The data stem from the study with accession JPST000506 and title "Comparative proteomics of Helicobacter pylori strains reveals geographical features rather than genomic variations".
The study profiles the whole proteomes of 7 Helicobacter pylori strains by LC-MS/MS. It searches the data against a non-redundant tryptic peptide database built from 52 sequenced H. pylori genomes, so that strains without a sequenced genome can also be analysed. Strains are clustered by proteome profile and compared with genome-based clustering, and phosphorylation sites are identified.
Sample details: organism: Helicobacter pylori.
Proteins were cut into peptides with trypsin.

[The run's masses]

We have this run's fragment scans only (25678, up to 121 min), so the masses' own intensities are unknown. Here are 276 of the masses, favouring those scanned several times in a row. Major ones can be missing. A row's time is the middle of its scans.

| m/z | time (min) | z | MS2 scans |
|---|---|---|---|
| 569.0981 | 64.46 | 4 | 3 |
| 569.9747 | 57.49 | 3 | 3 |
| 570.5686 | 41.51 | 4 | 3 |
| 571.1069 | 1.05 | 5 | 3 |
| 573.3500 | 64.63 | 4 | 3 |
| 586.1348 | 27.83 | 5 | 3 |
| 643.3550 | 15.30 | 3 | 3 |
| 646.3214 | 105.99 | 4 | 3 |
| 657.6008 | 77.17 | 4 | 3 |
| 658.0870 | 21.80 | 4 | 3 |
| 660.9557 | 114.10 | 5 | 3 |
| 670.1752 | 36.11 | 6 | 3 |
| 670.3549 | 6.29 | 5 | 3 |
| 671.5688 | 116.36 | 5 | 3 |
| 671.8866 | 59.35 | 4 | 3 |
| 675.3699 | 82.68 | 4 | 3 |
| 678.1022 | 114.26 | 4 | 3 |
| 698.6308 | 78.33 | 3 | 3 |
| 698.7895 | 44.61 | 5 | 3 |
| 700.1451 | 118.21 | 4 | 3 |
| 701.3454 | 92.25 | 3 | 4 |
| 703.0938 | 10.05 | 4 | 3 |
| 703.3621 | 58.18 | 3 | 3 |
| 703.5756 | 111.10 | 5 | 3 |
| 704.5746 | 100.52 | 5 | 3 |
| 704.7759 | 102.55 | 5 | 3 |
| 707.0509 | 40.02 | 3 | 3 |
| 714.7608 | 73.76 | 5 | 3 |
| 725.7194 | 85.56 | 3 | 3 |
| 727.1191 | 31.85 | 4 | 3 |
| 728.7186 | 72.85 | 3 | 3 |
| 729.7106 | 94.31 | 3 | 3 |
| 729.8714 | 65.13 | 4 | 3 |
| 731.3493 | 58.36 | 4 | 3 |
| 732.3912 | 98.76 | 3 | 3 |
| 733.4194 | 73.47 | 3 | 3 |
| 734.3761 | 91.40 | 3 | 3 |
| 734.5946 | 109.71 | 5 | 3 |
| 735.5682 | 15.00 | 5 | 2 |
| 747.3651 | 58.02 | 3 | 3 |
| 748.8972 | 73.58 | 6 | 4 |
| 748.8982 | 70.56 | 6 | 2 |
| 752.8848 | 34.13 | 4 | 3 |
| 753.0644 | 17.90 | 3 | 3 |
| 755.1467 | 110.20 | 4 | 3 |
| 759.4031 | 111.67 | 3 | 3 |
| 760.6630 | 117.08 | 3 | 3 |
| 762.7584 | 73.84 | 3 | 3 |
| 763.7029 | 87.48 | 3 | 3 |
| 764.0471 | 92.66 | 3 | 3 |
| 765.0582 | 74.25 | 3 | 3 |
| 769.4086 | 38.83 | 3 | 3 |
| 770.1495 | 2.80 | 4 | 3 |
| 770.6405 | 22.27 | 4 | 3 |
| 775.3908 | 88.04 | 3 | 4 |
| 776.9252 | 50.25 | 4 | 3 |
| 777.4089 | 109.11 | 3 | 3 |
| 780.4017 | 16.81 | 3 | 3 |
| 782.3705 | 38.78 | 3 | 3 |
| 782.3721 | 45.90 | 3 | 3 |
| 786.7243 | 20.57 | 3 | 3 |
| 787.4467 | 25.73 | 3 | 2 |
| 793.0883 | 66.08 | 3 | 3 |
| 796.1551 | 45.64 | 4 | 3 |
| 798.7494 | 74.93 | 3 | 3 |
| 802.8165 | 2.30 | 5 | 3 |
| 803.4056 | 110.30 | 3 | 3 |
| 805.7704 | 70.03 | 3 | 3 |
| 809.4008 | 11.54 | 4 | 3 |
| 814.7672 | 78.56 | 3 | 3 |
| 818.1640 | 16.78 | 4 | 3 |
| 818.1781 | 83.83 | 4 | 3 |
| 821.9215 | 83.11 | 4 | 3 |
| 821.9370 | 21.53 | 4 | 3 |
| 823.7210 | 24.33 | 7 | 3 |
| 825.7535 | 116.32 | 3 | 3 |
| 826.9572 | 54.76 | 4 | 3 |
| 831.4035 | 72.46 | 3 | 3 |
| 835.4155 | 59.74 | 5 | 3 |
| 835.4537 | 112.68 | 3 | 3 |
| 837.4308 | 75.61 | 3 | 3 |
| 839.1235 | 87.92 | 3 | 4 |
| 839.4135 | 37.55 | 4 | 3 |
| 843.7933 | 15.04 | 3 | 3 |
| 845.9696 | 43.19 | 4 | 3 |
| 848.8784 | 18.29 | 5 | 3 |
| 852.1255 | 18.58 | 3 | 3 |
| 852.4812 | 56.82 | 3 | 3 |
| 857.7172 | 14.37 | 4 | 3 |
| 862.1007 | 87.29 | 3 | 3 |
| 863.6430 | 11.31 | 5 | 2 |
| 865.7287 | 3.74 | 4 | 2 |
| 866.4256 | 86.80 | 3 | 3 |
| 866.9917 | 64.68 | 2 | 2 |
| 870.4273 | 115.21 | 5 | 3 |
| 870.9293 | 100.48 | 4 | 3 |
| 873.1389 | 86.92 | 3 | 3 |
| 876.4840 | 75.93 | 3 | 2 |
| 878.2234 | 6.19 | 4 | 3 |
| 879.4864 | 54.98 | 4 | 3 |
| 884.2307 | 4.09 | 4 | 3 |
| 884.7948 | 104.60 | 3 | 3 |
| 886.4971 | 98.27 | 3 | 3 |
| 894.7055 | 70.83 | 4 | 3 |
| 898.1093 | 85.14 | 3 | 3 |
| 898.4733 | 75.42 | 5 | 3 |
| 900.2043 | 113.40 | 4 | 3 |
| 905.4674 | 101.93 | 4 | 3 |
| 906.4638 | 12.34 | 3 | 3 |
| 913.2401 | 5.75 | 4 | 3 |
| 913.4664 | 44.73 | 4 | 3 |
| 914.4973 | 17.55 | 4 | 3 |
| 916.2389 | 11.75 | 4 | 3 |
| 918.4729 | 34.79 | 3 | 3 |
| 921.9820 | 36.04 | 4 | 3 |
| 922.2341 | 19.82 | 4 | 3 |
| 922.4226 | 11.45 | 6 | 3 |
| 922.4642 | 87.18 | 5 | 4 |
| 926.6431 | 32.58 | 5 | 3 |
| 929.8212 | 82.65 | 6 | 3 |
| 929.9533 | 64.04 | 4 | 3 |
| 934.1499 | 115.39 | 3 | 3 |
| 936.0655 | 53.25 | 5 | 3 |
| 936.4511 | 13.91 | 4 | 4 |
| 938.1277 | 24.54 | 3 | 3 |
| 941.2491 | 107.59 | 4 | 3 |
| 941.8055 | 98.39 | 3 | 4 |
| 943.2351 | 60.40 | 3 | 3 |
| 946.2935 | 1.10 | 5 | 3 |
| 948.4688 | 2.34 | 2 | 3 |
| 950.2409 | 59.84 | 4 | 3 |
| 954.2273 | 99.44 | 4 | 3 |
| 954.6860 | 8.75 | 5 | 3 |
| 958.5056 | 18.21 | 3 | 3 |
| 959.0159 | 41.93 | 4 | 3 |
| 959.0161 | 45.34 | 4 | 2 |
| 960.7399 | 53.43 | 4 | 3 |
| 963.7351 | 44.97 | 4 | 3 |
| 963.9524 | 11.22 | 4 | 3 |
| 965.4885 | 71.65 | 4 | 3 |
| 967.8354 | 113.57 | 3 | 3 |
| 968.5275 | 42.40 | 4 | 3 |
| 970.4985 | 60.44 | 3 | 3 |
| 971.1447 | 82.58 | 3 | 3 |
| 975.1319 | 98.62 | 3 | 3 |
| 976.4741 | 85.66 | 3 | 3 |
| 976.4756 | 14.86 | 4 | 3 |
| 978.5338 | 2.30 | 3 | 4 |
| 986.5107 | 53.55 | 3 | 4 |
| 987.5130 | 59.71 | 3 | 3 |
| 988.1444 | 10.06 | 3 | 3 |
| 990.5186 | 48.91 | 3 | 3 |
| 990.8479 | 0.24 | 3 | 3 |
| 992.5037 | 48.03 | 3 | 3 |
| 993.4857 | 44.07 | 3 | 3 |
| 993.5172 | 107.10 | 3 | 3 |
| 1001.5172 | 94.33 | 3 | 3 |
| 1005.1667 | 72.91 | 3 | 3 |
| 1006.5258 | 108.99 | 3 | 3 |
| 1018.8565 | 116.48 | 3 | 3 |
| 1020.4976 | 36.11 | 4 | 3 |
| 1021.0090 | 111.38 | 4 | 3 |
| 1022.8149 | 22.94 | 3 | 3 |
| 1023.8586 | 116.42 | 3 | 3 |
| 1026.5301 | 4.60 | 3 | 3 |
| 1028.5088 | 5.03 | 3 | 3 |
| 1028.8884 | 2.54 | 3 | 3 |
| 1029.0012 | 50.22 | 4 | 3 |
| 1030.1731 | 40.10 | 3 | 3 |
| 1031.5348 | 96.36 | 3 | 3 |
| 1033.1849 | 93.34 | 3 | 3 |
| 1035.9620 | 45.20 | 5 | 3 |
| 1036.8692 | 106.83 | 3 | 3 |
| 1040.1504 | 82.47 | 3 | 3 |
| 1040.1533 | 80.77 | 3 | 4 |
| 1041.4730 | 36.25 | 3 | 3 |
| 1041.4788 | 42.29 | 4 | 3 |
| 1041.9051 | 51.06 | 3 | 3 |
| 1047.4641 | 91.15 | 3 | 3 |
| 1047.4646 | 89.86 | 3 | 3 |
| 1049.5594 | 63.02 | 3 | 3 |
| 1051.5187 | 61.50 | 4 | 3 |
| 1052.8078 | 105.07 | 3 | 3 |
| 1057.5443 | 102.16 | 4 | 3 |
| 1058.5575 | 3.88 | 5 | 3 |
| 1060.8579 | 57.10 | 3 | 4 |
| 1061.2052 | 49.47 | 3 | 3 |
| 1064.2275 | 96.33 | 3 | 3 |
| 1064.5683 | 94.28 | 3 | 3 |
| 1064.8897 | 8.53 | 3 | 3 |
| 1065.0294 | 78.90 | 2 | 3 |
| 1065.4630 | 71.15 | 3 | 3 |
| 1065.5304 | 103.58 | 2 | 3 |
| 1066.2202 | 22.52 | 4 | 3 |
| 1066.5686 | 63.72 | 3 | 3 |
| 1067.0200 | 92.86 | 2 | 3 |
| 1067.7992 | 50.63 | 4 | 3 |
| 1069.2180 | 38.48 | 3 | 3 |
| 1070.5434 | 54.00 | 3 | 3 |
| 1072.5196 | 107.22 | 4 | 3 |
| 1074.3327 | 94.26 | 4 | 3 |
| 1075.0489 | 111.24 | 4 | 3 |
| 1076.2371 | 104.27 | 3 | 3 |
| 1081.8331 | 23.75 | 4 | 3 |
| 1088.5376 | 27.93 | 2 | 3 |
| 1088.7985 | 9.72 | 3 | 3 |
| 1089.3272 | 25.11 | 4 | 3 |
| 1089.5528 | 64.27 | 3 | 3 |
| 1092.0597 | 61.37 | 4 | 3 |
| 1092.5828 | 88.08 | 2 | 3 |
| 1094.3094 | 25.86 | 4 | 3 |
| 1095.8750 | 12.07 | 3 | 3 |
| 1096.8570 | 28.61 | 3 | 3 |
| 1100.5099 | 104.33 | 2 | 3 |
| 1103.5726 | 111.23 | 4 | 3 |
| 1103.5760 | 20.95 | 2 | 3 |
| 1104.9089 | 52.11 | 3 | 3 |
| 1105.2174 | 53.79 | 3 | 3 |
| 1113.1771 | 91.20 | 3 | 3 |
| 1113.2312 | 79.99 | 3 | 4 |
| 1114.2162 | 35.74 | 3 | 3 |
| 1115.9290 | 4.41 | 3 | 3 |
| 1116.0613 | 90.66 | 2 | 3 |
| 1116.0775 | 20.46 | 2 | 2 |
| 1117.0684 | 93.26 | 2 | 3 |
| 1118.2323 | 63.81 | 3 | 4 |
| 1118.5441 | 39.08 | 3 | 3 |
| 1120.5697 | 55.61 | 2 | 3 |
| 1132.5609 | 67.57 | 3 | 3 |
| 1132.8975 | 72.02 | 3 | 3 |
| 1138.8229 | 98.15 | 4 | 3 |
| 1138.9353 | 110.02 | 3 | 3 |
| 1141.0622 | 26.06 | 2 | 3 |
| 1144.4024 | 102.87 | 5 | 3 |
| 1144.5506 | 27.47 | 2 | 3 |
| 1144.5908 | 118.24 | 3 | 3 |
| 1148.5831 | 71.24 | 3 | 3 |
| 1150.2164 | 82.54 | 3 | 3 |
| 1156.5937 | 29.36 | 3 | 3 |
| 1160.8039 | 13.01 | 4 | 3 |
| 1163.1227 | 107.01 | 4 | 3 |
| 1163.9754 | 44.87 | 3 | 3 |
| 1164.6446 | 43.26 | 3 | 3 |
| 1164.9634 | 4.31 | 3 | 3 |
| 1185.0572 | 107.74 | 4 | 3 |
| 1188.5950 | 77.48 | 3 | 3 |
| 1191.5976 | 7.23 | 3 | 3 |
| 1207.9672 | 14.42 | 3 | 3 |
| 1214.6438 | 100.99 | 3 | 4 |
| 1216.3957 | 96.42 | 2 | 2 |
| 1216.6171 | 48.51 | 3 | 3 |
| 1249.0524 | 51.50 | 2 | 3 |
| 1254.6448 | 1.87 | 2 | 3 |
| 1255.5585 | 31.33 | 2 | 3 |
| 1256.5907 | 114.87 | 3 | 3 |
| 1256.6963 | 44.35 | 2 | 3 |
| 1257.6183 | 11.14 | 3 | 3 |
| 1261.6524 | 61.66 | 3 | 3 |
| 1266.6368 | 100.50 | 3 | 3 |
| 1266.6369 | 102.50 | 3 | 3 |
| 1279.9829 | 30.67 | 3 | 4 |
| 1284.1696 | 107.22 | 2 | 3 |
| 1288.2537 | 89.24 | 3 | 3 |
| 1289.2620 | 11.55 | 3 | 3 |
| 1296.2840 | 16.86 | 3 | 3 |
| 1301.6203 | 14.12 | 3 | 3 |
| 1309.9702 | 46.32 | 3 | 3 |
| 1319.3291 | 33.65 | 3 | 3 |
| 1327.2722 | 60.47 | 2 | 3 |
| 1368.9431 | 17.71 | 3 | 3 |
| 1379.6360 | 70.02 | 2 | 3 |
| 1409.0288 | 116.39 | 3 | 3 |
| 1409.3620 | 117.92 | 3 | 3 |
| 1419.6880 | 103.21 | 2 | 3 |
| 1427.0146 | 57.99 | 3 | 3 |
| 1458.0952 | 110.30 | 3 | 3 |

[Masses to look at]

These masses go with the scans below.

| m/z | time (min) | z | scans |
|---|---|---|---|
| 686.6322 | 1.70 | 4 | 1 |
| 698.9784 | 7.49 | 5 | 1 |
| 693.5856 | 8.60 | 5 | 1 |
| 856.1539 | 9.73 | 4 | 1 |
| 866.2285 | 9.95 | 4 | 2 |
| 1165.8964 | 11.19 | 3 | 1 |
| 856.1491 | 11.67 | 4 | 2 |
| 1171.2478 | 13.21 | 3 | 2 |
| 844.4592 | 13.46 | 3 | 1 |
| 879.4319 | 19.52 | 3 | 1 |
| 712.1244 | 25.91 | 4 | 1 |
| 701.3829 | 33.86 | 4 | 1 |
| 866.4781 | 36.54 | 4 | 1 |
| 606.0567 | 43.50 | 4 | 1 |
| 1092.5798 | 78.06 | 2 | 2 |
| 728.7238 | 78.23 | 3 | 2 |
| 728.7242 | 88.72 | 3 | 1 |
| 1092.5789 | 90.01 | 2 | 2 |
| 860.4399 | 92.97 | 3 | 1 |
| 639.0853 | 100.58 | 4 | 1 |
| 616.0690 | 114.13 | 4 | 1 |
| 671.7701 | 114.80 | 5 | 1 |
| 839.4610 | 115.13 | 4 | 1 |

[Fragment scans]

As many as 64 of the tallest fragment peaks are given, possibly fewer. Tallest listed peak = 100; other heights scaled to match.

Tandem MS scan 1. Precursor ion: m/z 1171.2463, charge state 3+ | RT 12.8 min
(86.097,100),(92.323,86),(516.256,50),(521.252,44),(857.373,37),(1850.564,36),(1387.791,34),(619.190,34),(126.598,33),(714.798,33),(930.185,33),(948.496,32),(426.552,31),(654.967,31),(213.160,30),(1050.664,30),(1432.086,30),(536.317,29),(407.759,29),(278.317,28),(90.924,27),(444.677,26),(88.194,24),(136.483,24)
Assignments: 86.097 = imm. L/I, 516.256 = b4, 857.373 = b7
Suggested sequence: (itraq4)-NDAAPEDIAAIVIEPVQGEGGFYASSPAFM(ox)QR isolated at M+1 (possible)

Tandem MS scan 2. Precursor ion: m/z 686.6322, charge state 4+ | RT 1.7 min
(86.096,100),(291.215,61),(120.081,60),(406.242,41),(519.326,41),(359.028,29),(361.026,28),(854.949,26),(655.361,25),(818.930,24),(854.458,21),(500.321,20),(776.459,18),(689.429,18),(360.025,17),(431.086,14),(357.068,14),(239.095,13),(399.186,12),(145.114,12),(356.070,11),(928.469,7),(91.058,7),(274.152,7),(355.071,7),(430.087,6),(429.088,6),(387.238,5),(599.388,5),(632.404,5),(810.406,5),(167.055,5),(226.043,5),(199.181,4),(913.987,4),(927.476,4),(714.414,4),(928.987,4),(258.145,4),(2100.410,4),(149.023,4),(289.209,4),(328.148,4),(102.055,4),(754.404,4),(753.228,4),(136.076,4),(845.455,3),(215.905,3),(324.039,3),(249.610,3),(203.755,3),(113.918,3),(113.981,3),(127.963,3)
Assignments: 86.096 = imm. L/I, 102.055 = imm. E, 120.081 = imm. F, 136.076 = imm. Y, 258.145 = internal ISG, 274.152 = b1, 291.215 = y1, 328.148 = internal PTE, 387.238 = b2, 399.186 = internal PTEA, 406.242 = y2, 500.321 = b3, 519.326 = y3, 599.388 = b4, 632.404 = y4, 655.361 = b8++, 689.429 = y5, 714.414 = b5, 754.404 = b10++, 776.459 = y6, 810.406 = b11-NH3++, 818.930 = b11++, 845.455 = b12-H2O++, 854.458 = b12++
Suggested sequence: (itraq4)-ELLVDC(cam)YK(itraq4)PTEAFISGLLDK(itraq4) (confident)

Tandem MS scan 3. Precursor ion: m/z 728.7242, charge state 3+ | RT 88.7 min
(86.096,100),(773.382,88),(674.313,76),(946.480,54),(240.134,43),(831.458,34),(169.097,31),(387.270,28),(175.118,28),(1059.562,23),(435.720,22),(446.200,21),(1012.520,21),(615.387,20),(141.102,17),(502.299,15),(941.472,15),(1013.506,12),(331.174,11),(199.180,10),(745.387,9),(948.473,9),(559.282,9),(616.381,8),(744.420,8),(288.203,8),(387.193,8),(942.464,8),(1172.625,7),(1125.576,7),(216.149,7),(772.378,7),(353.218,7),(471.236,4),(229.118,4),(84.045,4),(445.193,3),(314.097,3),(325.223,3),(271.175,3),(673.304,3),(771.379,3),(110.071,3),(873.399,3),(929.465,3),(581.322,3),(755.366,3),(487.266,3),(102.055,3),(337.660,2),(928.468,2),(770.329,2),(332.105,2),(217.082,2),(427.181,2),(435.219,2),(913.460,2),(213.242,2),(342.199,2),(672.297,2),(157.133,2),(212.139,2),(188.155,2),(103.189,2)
Assignments: 84.045 = imm. E-H2O, 86.096 = imm. L/I, 102.055 = imm. E, 141.102 = internal PA-CO, 169.097 = internal PA, 175.118 = y1, 188.155 = a1, 216.149 = b1, 217.082 = internal SE, 229.118 = internal DI, 240.134 = internal PAA, 271.175 = y2-NH3, 288.203 = y2, 331.174 = b2, 353.218 = internal PAAL, 387.270 = y3, 445.193 = internal IDSE, 446.200 = b3, 502.299 = y4, 559.282 = b4, 615.387 = y5, 674.313 = b5, 744.420 = y6, 745.387 = a6, 755.366 = b6-H2O, 773.382 = b6, 831.458 = y7, 928.468 = y8-H2O, 929.465 = y8-NH3, 941.472 = b8, 946.480 = y8, 1012.520 = b9, 1059.562 = y9, 1125.576 = b10
Suggested sequence: (itraq4)-AN(deam)DIDVPAALIDSEIDVLR (confident)

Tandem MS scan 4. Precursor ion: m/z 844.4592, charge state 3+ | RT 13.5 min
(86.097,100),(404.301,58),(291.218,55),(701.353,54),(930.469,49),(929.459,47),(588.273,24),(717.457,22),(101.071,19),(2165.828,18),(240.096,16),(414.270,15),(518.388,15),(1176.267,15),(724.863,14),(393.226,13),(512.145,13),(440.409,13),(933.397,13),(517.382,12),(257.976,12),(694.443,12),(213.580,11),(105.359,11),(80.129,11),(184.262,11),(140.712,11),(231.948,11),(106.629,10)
Assignments: 86.097 = imm. L/I, 101.071 = imm. Q, 291.218 = y1, 404.301 = y2, 517.382 = y3, 518.388 = y3 13C, 588.273 = b4, 701.353 = b5, 717.457 = y5, 929.459 = b7, 930.469 = b7 13C
Suggested sequence: (itraq4)-ADEQILDIGDASAQELAEILK(itraq4) isolated at M+1 (probable)

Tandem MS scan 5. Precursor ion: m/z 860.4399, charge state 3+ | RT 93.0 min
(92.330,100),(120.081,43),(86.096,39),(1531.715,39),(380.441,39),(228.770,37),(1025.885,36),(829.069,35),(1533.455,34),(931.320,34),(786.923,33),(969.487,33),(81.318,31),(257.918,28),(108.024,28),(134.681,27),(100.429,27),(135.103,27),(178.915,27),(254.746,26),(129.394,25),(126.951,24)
Assignments: 86.096 = imm. L/I, 786.923 = y12++, 969.487 = y8
Suggested sequence: (itraq4)-VEDM(ox)QRSMLSK(itraq4)DNTVHDLR isolated at M+1 (unlikely) or (itraq4)-VEDMQRSM(ox)LSK(itraq4)DNTVHDLR isolated at M+1 (unlikely)
The fragments leave the site open.

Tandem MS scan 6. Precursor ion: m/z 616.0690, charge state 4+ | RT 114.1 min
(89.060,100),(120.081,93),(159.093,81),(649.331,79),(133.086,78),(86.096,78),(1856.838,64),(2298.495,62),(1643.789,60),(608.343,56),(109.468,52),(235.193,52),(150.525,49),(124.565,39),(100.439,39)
Assignments: 86.096 = imm. L/I, 120.081 = imm. F, 159.093 = imm. W, 608.343 = y9++, 649.331 = b4
Suggested sequence: (itraq4)-EFLDFFWDIAK(itraq4)PEQETR isolated at M+2 (possible)

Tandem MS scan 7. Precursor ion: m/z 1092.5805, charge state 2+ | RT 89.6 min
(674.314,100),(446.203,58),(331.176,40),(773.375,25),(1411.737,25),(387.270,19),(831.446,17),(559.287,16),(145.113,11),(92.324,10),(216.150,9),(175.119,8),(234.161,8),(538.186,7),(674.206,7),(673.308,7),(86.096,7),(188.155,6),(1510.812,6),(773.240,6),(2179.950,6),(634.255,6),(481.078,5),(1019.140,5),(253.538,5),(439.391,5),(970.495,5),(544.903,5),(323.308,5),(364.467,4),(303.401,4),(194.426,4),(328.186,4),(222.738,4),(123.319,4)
Same neutral mass as scan 3, in a different charge state. Recurring here: that scan's b2, b3, b4, b5, b6, y1, y3 and y7.
Assignments: 86.096 = imm. L/I, 175.119 = y1, 216.150 = b1, 328.186 = internal IDV, 331.176 = b2, 387.270 = y3, 446.203 = b3, 559.287 = b4, 674.314 = b5, 773.375 = b6, 831.446 = y7
Suggested sequence: (itraq4)-AN(deam)DIDVPAALIDSEIDVLR (confident)

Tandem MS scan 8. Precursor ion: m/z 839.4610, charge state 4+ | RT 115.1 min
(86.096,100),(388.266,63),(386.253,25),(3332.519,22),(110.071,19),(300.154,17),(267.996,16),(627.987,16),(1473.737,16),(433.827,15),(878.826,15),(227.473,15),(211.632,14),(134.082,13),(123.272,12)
Assignments: 86.096 = imm. L/I, 110.071 = imm. H, 300.154 = internal EIG, 386.253 = b2, 388.266 = y2
Suggested sequence: (itraq4)-QLPAEIGELC(cam)NLITLDVAHNQLEHLPK(itraq4) isolated at M+1 (possible) or (itraq4)-QLPAEIGELC(cam)N(deam)LITLDVAHNQLEHLPK(itraq4) (unlikely) or (itraq4)-QLPAEIGELC(cam)NLITLDVAHN(deam)QLEHLPK(itraq4) (unlikely)
The extra dalton could be deamidation or an isotope peak.

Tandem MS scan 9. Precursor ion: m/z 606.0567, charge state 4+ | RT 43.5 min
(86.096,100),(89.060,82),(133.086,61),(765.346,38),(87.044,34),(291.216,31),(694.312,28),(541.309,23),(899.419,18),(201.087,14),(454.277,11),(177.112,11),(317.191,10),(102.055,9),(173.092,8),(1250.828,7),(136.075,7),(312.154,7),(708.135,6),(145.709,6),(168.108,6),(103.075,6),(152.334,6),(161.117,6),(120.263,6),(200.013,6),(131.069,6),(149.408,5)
Assignments: 86.096 = imm. L/I, 102.055 = imm. E, 136.075 = imm. Y, 173.092 = internal AE-CO, 201.087 = internal AE, 291.216 = y1, 317.191 = b2, 454.277 = y2, 541.309 = y3, 694.312 = b5, 765.346 = b6, 899.419 = y6
Suggested sequence: (itraq4)-TAFDDAIAELDTLNEDSYK(itraq4) isolated at M+2 (probable)

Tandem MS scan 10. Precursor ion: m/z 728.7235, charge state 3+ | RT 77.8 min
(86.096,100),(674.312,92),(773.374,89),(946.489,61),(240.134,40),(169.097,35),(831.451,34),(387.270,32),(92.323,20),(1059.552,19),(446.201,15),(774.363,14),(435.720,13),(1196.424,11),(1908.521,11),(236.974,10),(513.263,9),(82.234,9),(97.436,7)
Same precursor as scan 3, but 11 min earlier. Recurring here: scan 3's b3, b5, b6, y3, y7, y8 and y9.
Assignments: 86.096 = imm. L/I, 169.097 = internal PA, 240.134 = internal PAA, 387.270 = y3, 446.201 = b3, 674.312 = b5, 773.374 = b6, 831.451 = y7, 946.489 = y8, 1059.552 = y9
Suggested sequence: (itraq4)-AN(deam)DIDVPAALIDSEIDVLR (probable)

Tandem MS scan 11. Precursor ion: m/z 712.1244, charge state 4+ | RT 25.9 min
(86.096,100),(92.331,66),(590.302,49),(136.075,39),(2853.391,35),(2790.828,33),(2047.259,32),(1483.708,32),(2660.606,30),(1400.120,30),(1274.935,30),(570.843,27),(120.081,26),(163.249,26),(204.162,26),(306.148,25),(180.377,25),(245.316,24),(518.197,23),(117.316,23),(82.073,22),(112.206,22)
Assignments: 86.096 = imm. L/I, 136.075 = imm. Y, 570.843 = b8++, 590.302 = y5
Suggested sequence: (itraq4)-ADVDK(itraq4)LPIPDPEDELGYVMNAVR isolated at M+1 (possible)

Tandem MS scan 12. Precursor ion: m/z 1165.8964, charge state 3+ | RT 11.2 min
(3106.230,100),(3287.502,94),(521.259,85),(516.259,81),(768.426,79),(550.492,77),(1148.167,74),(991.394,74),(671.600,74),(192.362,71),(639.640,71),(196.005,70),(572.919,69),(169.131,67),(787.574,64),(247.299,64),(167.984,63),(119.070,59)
Assignments: 516.259 = b4
Suggested sequence: (itraq4)-NDAAPEDIAAIVIEPVQGEGGFYASSPAFMQR isolated at M+1 (unlikely) or (itraq4)-NDAAPEDIAAIVIEPVQ(deam)GEGGFYASSPAFMQR (unlikely) or (itraq4)-NDAAPEDIAAIVIEPVQGEGGFYASSPAFMQ(deam)R (unlikely)
The extra dalton could be deamidation or an isotope peak.

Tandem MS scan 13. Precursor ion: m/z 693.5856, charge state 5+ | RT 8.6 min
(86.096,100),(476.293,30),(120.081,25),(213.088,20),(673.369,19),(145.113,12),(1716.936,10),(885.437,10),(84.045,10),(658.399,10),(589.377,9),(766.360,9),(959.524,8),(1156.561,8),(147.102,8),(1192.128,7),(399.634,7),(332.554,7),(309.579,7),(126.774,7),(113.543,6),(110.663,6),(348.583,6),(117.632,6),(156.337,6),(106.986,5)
Assignments: 84.045 = imm. E-H2O, 86.096 = imm. L/I, 120.081 = imm. F, 213.088 = internal PD, 476.293 = y3, 589.377 = y4, 673.369 = b5, 885.437 = b7, 1156.561 = b10
Suggested sequence: (itraq4)-ELASQPDVDGFLVGGASLK(itraq4)PEFVDIINAK(itraq4) isolated at M+2 (possible)

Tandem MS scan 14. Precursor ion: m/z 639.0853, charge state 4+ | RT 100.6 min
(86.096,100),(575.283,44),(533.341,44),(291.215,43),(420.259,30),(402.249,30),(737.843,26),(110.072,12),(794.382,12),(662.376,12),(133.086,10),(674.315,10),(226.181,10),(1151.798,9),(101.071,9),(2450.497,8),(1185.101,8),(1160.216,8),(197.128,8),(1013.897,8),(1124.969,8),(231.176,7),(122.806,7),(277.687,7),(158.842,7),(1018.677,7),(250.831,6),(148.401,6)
Assignments: 86.096 = imm. L/I, 101.071 = imm. Q, 110.072 = imm. H, 291.215 = y1, 402.249 = y2-H2O, 420.259 = y2, 533.341 = y3, 575.283 = b4, 662.376 = y4
Suggested sequence: (itraq4)-DSLDPSFTHAM(ox)QLLTAEIEK(itraq4) isolated at M+3 (likely)

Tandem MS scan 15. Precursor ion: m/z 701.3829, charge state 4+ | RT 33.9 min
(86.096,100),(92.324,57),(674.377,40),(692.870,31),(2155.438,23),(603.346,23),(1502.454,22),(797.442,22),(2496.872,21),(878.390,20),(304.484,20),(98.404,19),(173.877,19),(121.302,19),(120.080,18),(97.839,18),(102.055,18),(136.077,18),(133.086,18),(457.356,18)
Assignments: 86.096 = imm. L/I, 102.055 = imm. E, 136.077 = imm. Y, 603.346 = y5, 674.377 = y6, 797.442 = b13++
Suggested sequence: (itraq4)-EVLEALANERNPLYEEIADVTIR isolated at M+1 (possible) or (itraq4)-IFRMAPIHHHYELK(itraq4)GWPEPR (unlikely)
Another sequence also explains some of the peaks.

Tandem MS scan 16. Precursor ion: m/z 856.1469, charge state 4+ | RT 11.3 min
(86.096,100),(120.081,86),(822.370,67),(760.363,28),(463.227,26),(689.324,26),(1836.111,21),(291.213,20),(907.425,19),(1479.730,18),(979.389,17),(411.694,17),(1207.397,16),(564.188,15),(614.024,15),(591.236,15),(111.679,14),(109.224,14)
Assignments: 86.096 = imm. L/I, 120.081 = imm. F, 411.694 = y7++, 463.227 = y4, 689.324 = b6, 760.363 = b7, 822.370 = y7, 907.425 = b8
Suggested sequence: (itraq4)-SNTGGQAFPQC(cam)VFDHWQILPGDPFDNSSR (possible)

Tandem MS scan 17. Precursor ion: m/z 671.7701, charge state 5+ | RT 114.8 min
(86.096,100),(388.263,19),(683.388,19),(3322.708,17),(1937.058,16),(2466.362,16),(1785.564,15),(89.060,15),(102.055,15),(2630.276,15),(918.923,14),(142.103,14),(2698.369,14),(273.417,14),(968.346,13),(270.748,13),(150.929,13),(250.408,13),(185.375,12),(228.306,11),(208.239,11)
Assignments: 86.096 = imm. L/I, 102.055 = imm. E, 388.263 = y2, 683.388 = b5, 2698.369 = b23-H2O
Suggested sequence: (itraq4)-QLPAEIGELC(cam)NLITLDVAHNQLEHLPK(itraq4) isolated at M+1 (possible) or (itraq4)-QLPAEIGELC(cam)N(deam)LITLDVAHNQLEHLPK(itraq4) (unlikely) or (itraq4)-QLPAEIGELC(cam)NLITLDVAHN(deam)QLEHLPK(itraq4) (unlikely)
The extra dalton could be deamidation or an isotope peak.

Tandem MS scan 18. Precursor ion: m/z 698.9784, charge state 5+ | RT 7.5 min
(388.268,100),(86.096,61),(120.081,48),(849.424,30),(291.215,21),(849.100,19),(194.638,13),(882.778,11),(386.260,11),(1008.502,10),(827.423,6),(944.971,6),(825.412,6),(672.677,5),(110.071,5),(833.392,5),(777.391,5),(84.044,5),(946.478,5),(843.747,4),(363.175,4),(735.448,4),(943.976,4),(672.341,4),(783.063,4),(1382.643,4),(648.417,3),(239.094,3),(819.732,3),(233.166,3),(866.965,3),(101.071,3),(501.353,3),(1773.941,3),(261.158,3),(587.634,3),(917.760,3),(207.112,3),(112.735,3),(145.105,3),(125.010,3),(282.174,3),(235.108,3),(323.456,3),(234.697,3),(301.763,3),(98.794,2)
Assignments: 84.044 = imm. E-H2O, 86.096 = imm. L/I, 101.071 = imm. Q, 194.638 = y2++, 291.215 = y1, 388.268 = y2, 501.353 = y3, 1773.941 = y14
Suggested sequence: (itraq4)-QSLEVK(itraq4)MNLEEQSQQQEN(deam)LMLSILPK(itraq4) (unlikely) or (itraq4)-QSLEVK(itraq4)MNLEEQSQQQENLMLSILPK(itraq4) isolated at M+1 (unlikely) or (itraq4)-QSLEVK(itraq4)MN(deam)LEEQSQQQENLMLSILPK(itraq4) (unlikely)
The extra dalton could be deamidation or an isotope peak.

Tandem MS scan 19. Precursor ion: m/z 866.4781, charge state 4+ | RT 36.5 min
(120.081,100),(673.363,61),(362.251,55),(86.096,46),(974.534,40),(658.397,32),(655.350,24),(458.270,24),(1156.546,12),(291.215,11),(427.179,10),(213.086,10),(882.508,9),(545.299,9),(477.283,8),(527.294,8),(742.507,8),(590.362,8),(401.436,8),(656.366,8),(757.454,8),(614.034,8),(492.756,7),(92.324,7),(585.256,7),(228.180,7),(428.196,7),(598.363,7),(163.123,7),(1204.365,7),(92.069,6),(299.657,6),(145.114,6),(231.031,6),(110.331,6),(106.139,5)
Assignments: 86.096 = imm. L/I, 120.081 = imm. F, 213.086 = internal PD, 291.215 = y1, 362.251 = y2, 427.179 = internal PDVD, 458.270 = b3, 477.283 = y3, 527.294 = b4-H2O, 545.299 = b4, 590.362 = y4, 655.350 = b5-H2O, 673.363 = b5, 974.534 = y16++, 1156.546 = b10
Suggested sequence: (itraq4)-ELASQPDVDGFLVGGASLK(itraq4)PEFVDIIN(deam)AK(itraq4) (probable)

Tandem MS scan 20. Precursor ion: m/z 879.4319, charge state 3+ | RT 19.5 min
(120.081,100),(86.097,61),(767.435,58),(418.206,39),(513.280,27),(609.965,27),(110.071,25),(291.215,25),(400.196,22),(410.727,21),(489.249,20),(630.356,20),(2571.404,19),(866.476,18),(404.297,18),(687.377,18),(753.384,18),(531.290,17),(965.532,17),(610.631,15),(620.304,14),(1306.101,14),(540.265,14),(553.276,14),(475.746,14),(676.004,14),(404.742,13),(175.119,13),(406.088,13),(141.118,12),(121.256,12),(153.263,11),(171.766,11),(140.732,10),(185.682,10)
Assignments: 86.097 = imm. L/I, 110.071 = imm. H, 120.081 = imm. F, 291.215 = y1, 400.196 = b3-H2O, 404.297 = y2, 418.206 = b3, 513.280 = b4-H2O, 531.290 = b4, 630.356 = b5, 687.377 = b6, 767.435 = y5
Suggested sequence: (itraq4)-DASIVGFFDDSFSEAHSEFLK(itraq4) (probable)

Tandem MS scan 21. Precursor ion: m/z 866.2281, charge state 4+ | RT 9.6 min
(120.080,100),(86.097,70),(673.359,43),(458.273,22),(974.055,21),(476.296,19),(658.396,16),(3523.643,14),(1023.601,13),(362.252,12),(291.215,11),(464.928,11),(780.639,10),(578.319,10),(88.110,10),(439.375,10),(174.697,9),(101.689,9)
Against scan 19, this peptide measures about 1.00 Da lighter. Recurring here: that scan's b3, b5, y1 and y2. Moved by the same mass, divided by the ion's charge: scan 19's y3 to 476.296, y16++ to 974.055.
Assignments: 86.097 = imm. L/I, 120.080 = imm. F, 291.215 = y1, 362.252 = y2, 458.273 = b3, 476.296 = y3, 673.359 = b5, 974.055 = y16++, 1023.601 = y17++
Suggested sequence: (itraq4)-ELASQPDVDGFLVGGASLK(itraq4)PEFVDIINAK(itraq4) (probable)

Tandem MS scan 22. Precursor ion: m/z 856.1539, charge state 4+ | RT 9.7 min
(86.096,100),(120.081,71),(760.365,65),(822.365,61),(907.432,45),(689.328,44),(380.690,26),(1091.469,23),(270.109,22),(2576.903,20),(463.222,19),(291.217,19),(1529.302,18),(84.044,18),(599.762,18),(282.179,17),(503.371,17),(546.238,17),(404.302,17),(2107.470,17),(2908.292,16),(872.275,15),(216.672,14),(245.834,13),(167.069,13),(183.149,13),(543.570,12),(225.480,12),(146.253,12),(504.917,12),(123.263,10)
Assignments: 84.044 = imm. Q-NH3, 86.096 = imm. L/I, 120.081 = imm. F, 270.109 = internal PGD, 463.222 = y4, 546.238 = y10++, 689.328 = b6, 760.365 = b7, 822.365 = y7, 907.432 = b8, 1091.469 = y10
Suggested sequence: (itraq4)-SNTGGQAFPQC(cam)VFDHWQILPGDPFDNSSR (possible)

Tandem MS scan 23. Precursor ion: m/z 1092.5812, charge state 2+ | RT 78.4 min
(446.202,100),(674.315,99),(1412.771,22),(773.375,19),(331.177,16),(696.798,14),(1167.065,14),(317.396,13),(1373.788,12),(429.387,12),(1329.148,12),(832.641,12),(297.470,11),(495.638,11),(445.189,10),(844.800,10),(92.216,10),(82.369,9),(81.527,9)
Same neutral mass as scan 10, in a different charge state. Shared peaks include scan 10's b3, b5 and b6.
Assignments: 331.177 = b2, 446.202 = b3, 674.315 = b5, 773.375 = b6
Suggested sequence: (itraq4)-AN(deam)DIDVPAALIDSEIDVLR (possible)

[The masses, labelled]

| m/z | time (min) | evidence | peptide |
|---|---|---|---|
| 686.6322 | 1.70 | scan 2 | (itraq4)-ELLVDC(cam)YK(itraq4)PTEAFISGLLDK(itraq4) |
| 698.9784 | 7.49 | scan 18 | (itraq4)-QSLEVK(itraq4)MNLEEQSQQQEN(deam)LMLSILPK(itraq4) (only a guess) |
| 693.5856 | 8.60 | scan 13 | (itraq4)-ELASQPDVDGFLVGGASLK(itraq4)PEFVDIINAK(itraq4) isolated at M+2 (uncertain) |
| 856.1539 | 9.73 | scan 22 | (itraq4)-SNTGGQAFPQC(cam)VFDHWQILPGDPFDNSSR (uncertain) |
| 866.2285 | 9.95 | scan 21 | (itraq4)-ELASQPDVDGFLVGGASLK(itraq4)PEFVDIINAK(itraq4) |
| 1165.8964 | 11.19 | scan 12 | (itraq4)-NDAAPEDIAAIVIEPVQGEGGFYASSPAFMQR isolated at M+1 (only a guess) |
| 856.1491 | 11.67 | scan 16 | (itraq4)-SNTGGQAFPQC(cam)VFDHWQILPGDPFDNSSR (uncertain) |
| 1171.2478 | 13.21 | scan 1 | (itraq4)-NDAAPEDIAAIVIEPVQGEGGFYASSPAFM(ox)QR isolated at M+1 (uncertain) |
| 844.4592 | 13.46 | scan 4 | (itraq4)-ADEQILDIGDASAQELAEILK(itraq4) isolated at M+1 |
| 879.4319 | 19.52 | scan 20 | (itraq4)-DASIVGFFDDSFSEAHSEFLK(itraq4) |
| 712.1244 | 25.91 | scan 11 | (itraq4)-ADVDK(itraq4)LPIPDPEDELGYVMNAVR isolated at M+1 (uncertain) |
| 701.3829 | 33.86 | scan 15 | (itraq4)-EVLEALANERNPLYEEIADVTIR isolated at M+1 (uncertain) |
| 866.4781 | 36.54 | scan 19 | (itraq4)-ELASQPDVDGFLVGGASLK(itraq4)PEFVDIIN(deam)AK(itraq4) |
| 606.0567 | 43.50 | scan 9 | (itraq4)-TAFDDAIAELDTLNEDSYK(itraq4) isolated at M+2 |
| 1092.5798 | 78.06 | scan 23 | (itraq4)-AN(deam)DIDVPAALIDSEIDVLR (uncertain) |
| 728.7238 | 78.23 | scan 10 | (itraq4)-AN(deam)DIDVPAALIDSEIDVLR |
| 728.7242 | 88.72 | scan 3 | (itraq4)-AN(deam)DIDVPAALIDSEIDVLR |
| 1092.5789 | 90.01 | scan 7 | (itraq4)-AN(deam)DIDVPAALIDSEIDVLR |
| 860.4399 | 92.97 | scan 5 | (itraq4)-VEDM(ox)QRSMLSK(itraq4)DNTVHDLR isolated at M+1 (only a guess) |
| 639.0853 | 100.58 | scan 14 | (itraq4)-DSLDPSFTHAM(ox)QLLTAEIEK(itraq4) isolated at M+3 (uncertain) |
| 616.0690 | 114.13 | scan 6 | (itraq4)-EFLDFFWDIAK(itraq4)PEQETR isolated at M+2 (uncertain) |
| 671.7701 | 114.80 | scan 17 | (itraq4)-QLPAEIGELC(cam)NLITLDVAHNQLEHLPK(itraq4) isolated at M+1 (only a guess) |
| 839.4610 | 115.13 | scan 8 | (itraq4)-QLPAEIGELC(cam)NLITLDVAHNQLEHLPK(itraq4) isolated at M+1 (only a guess) |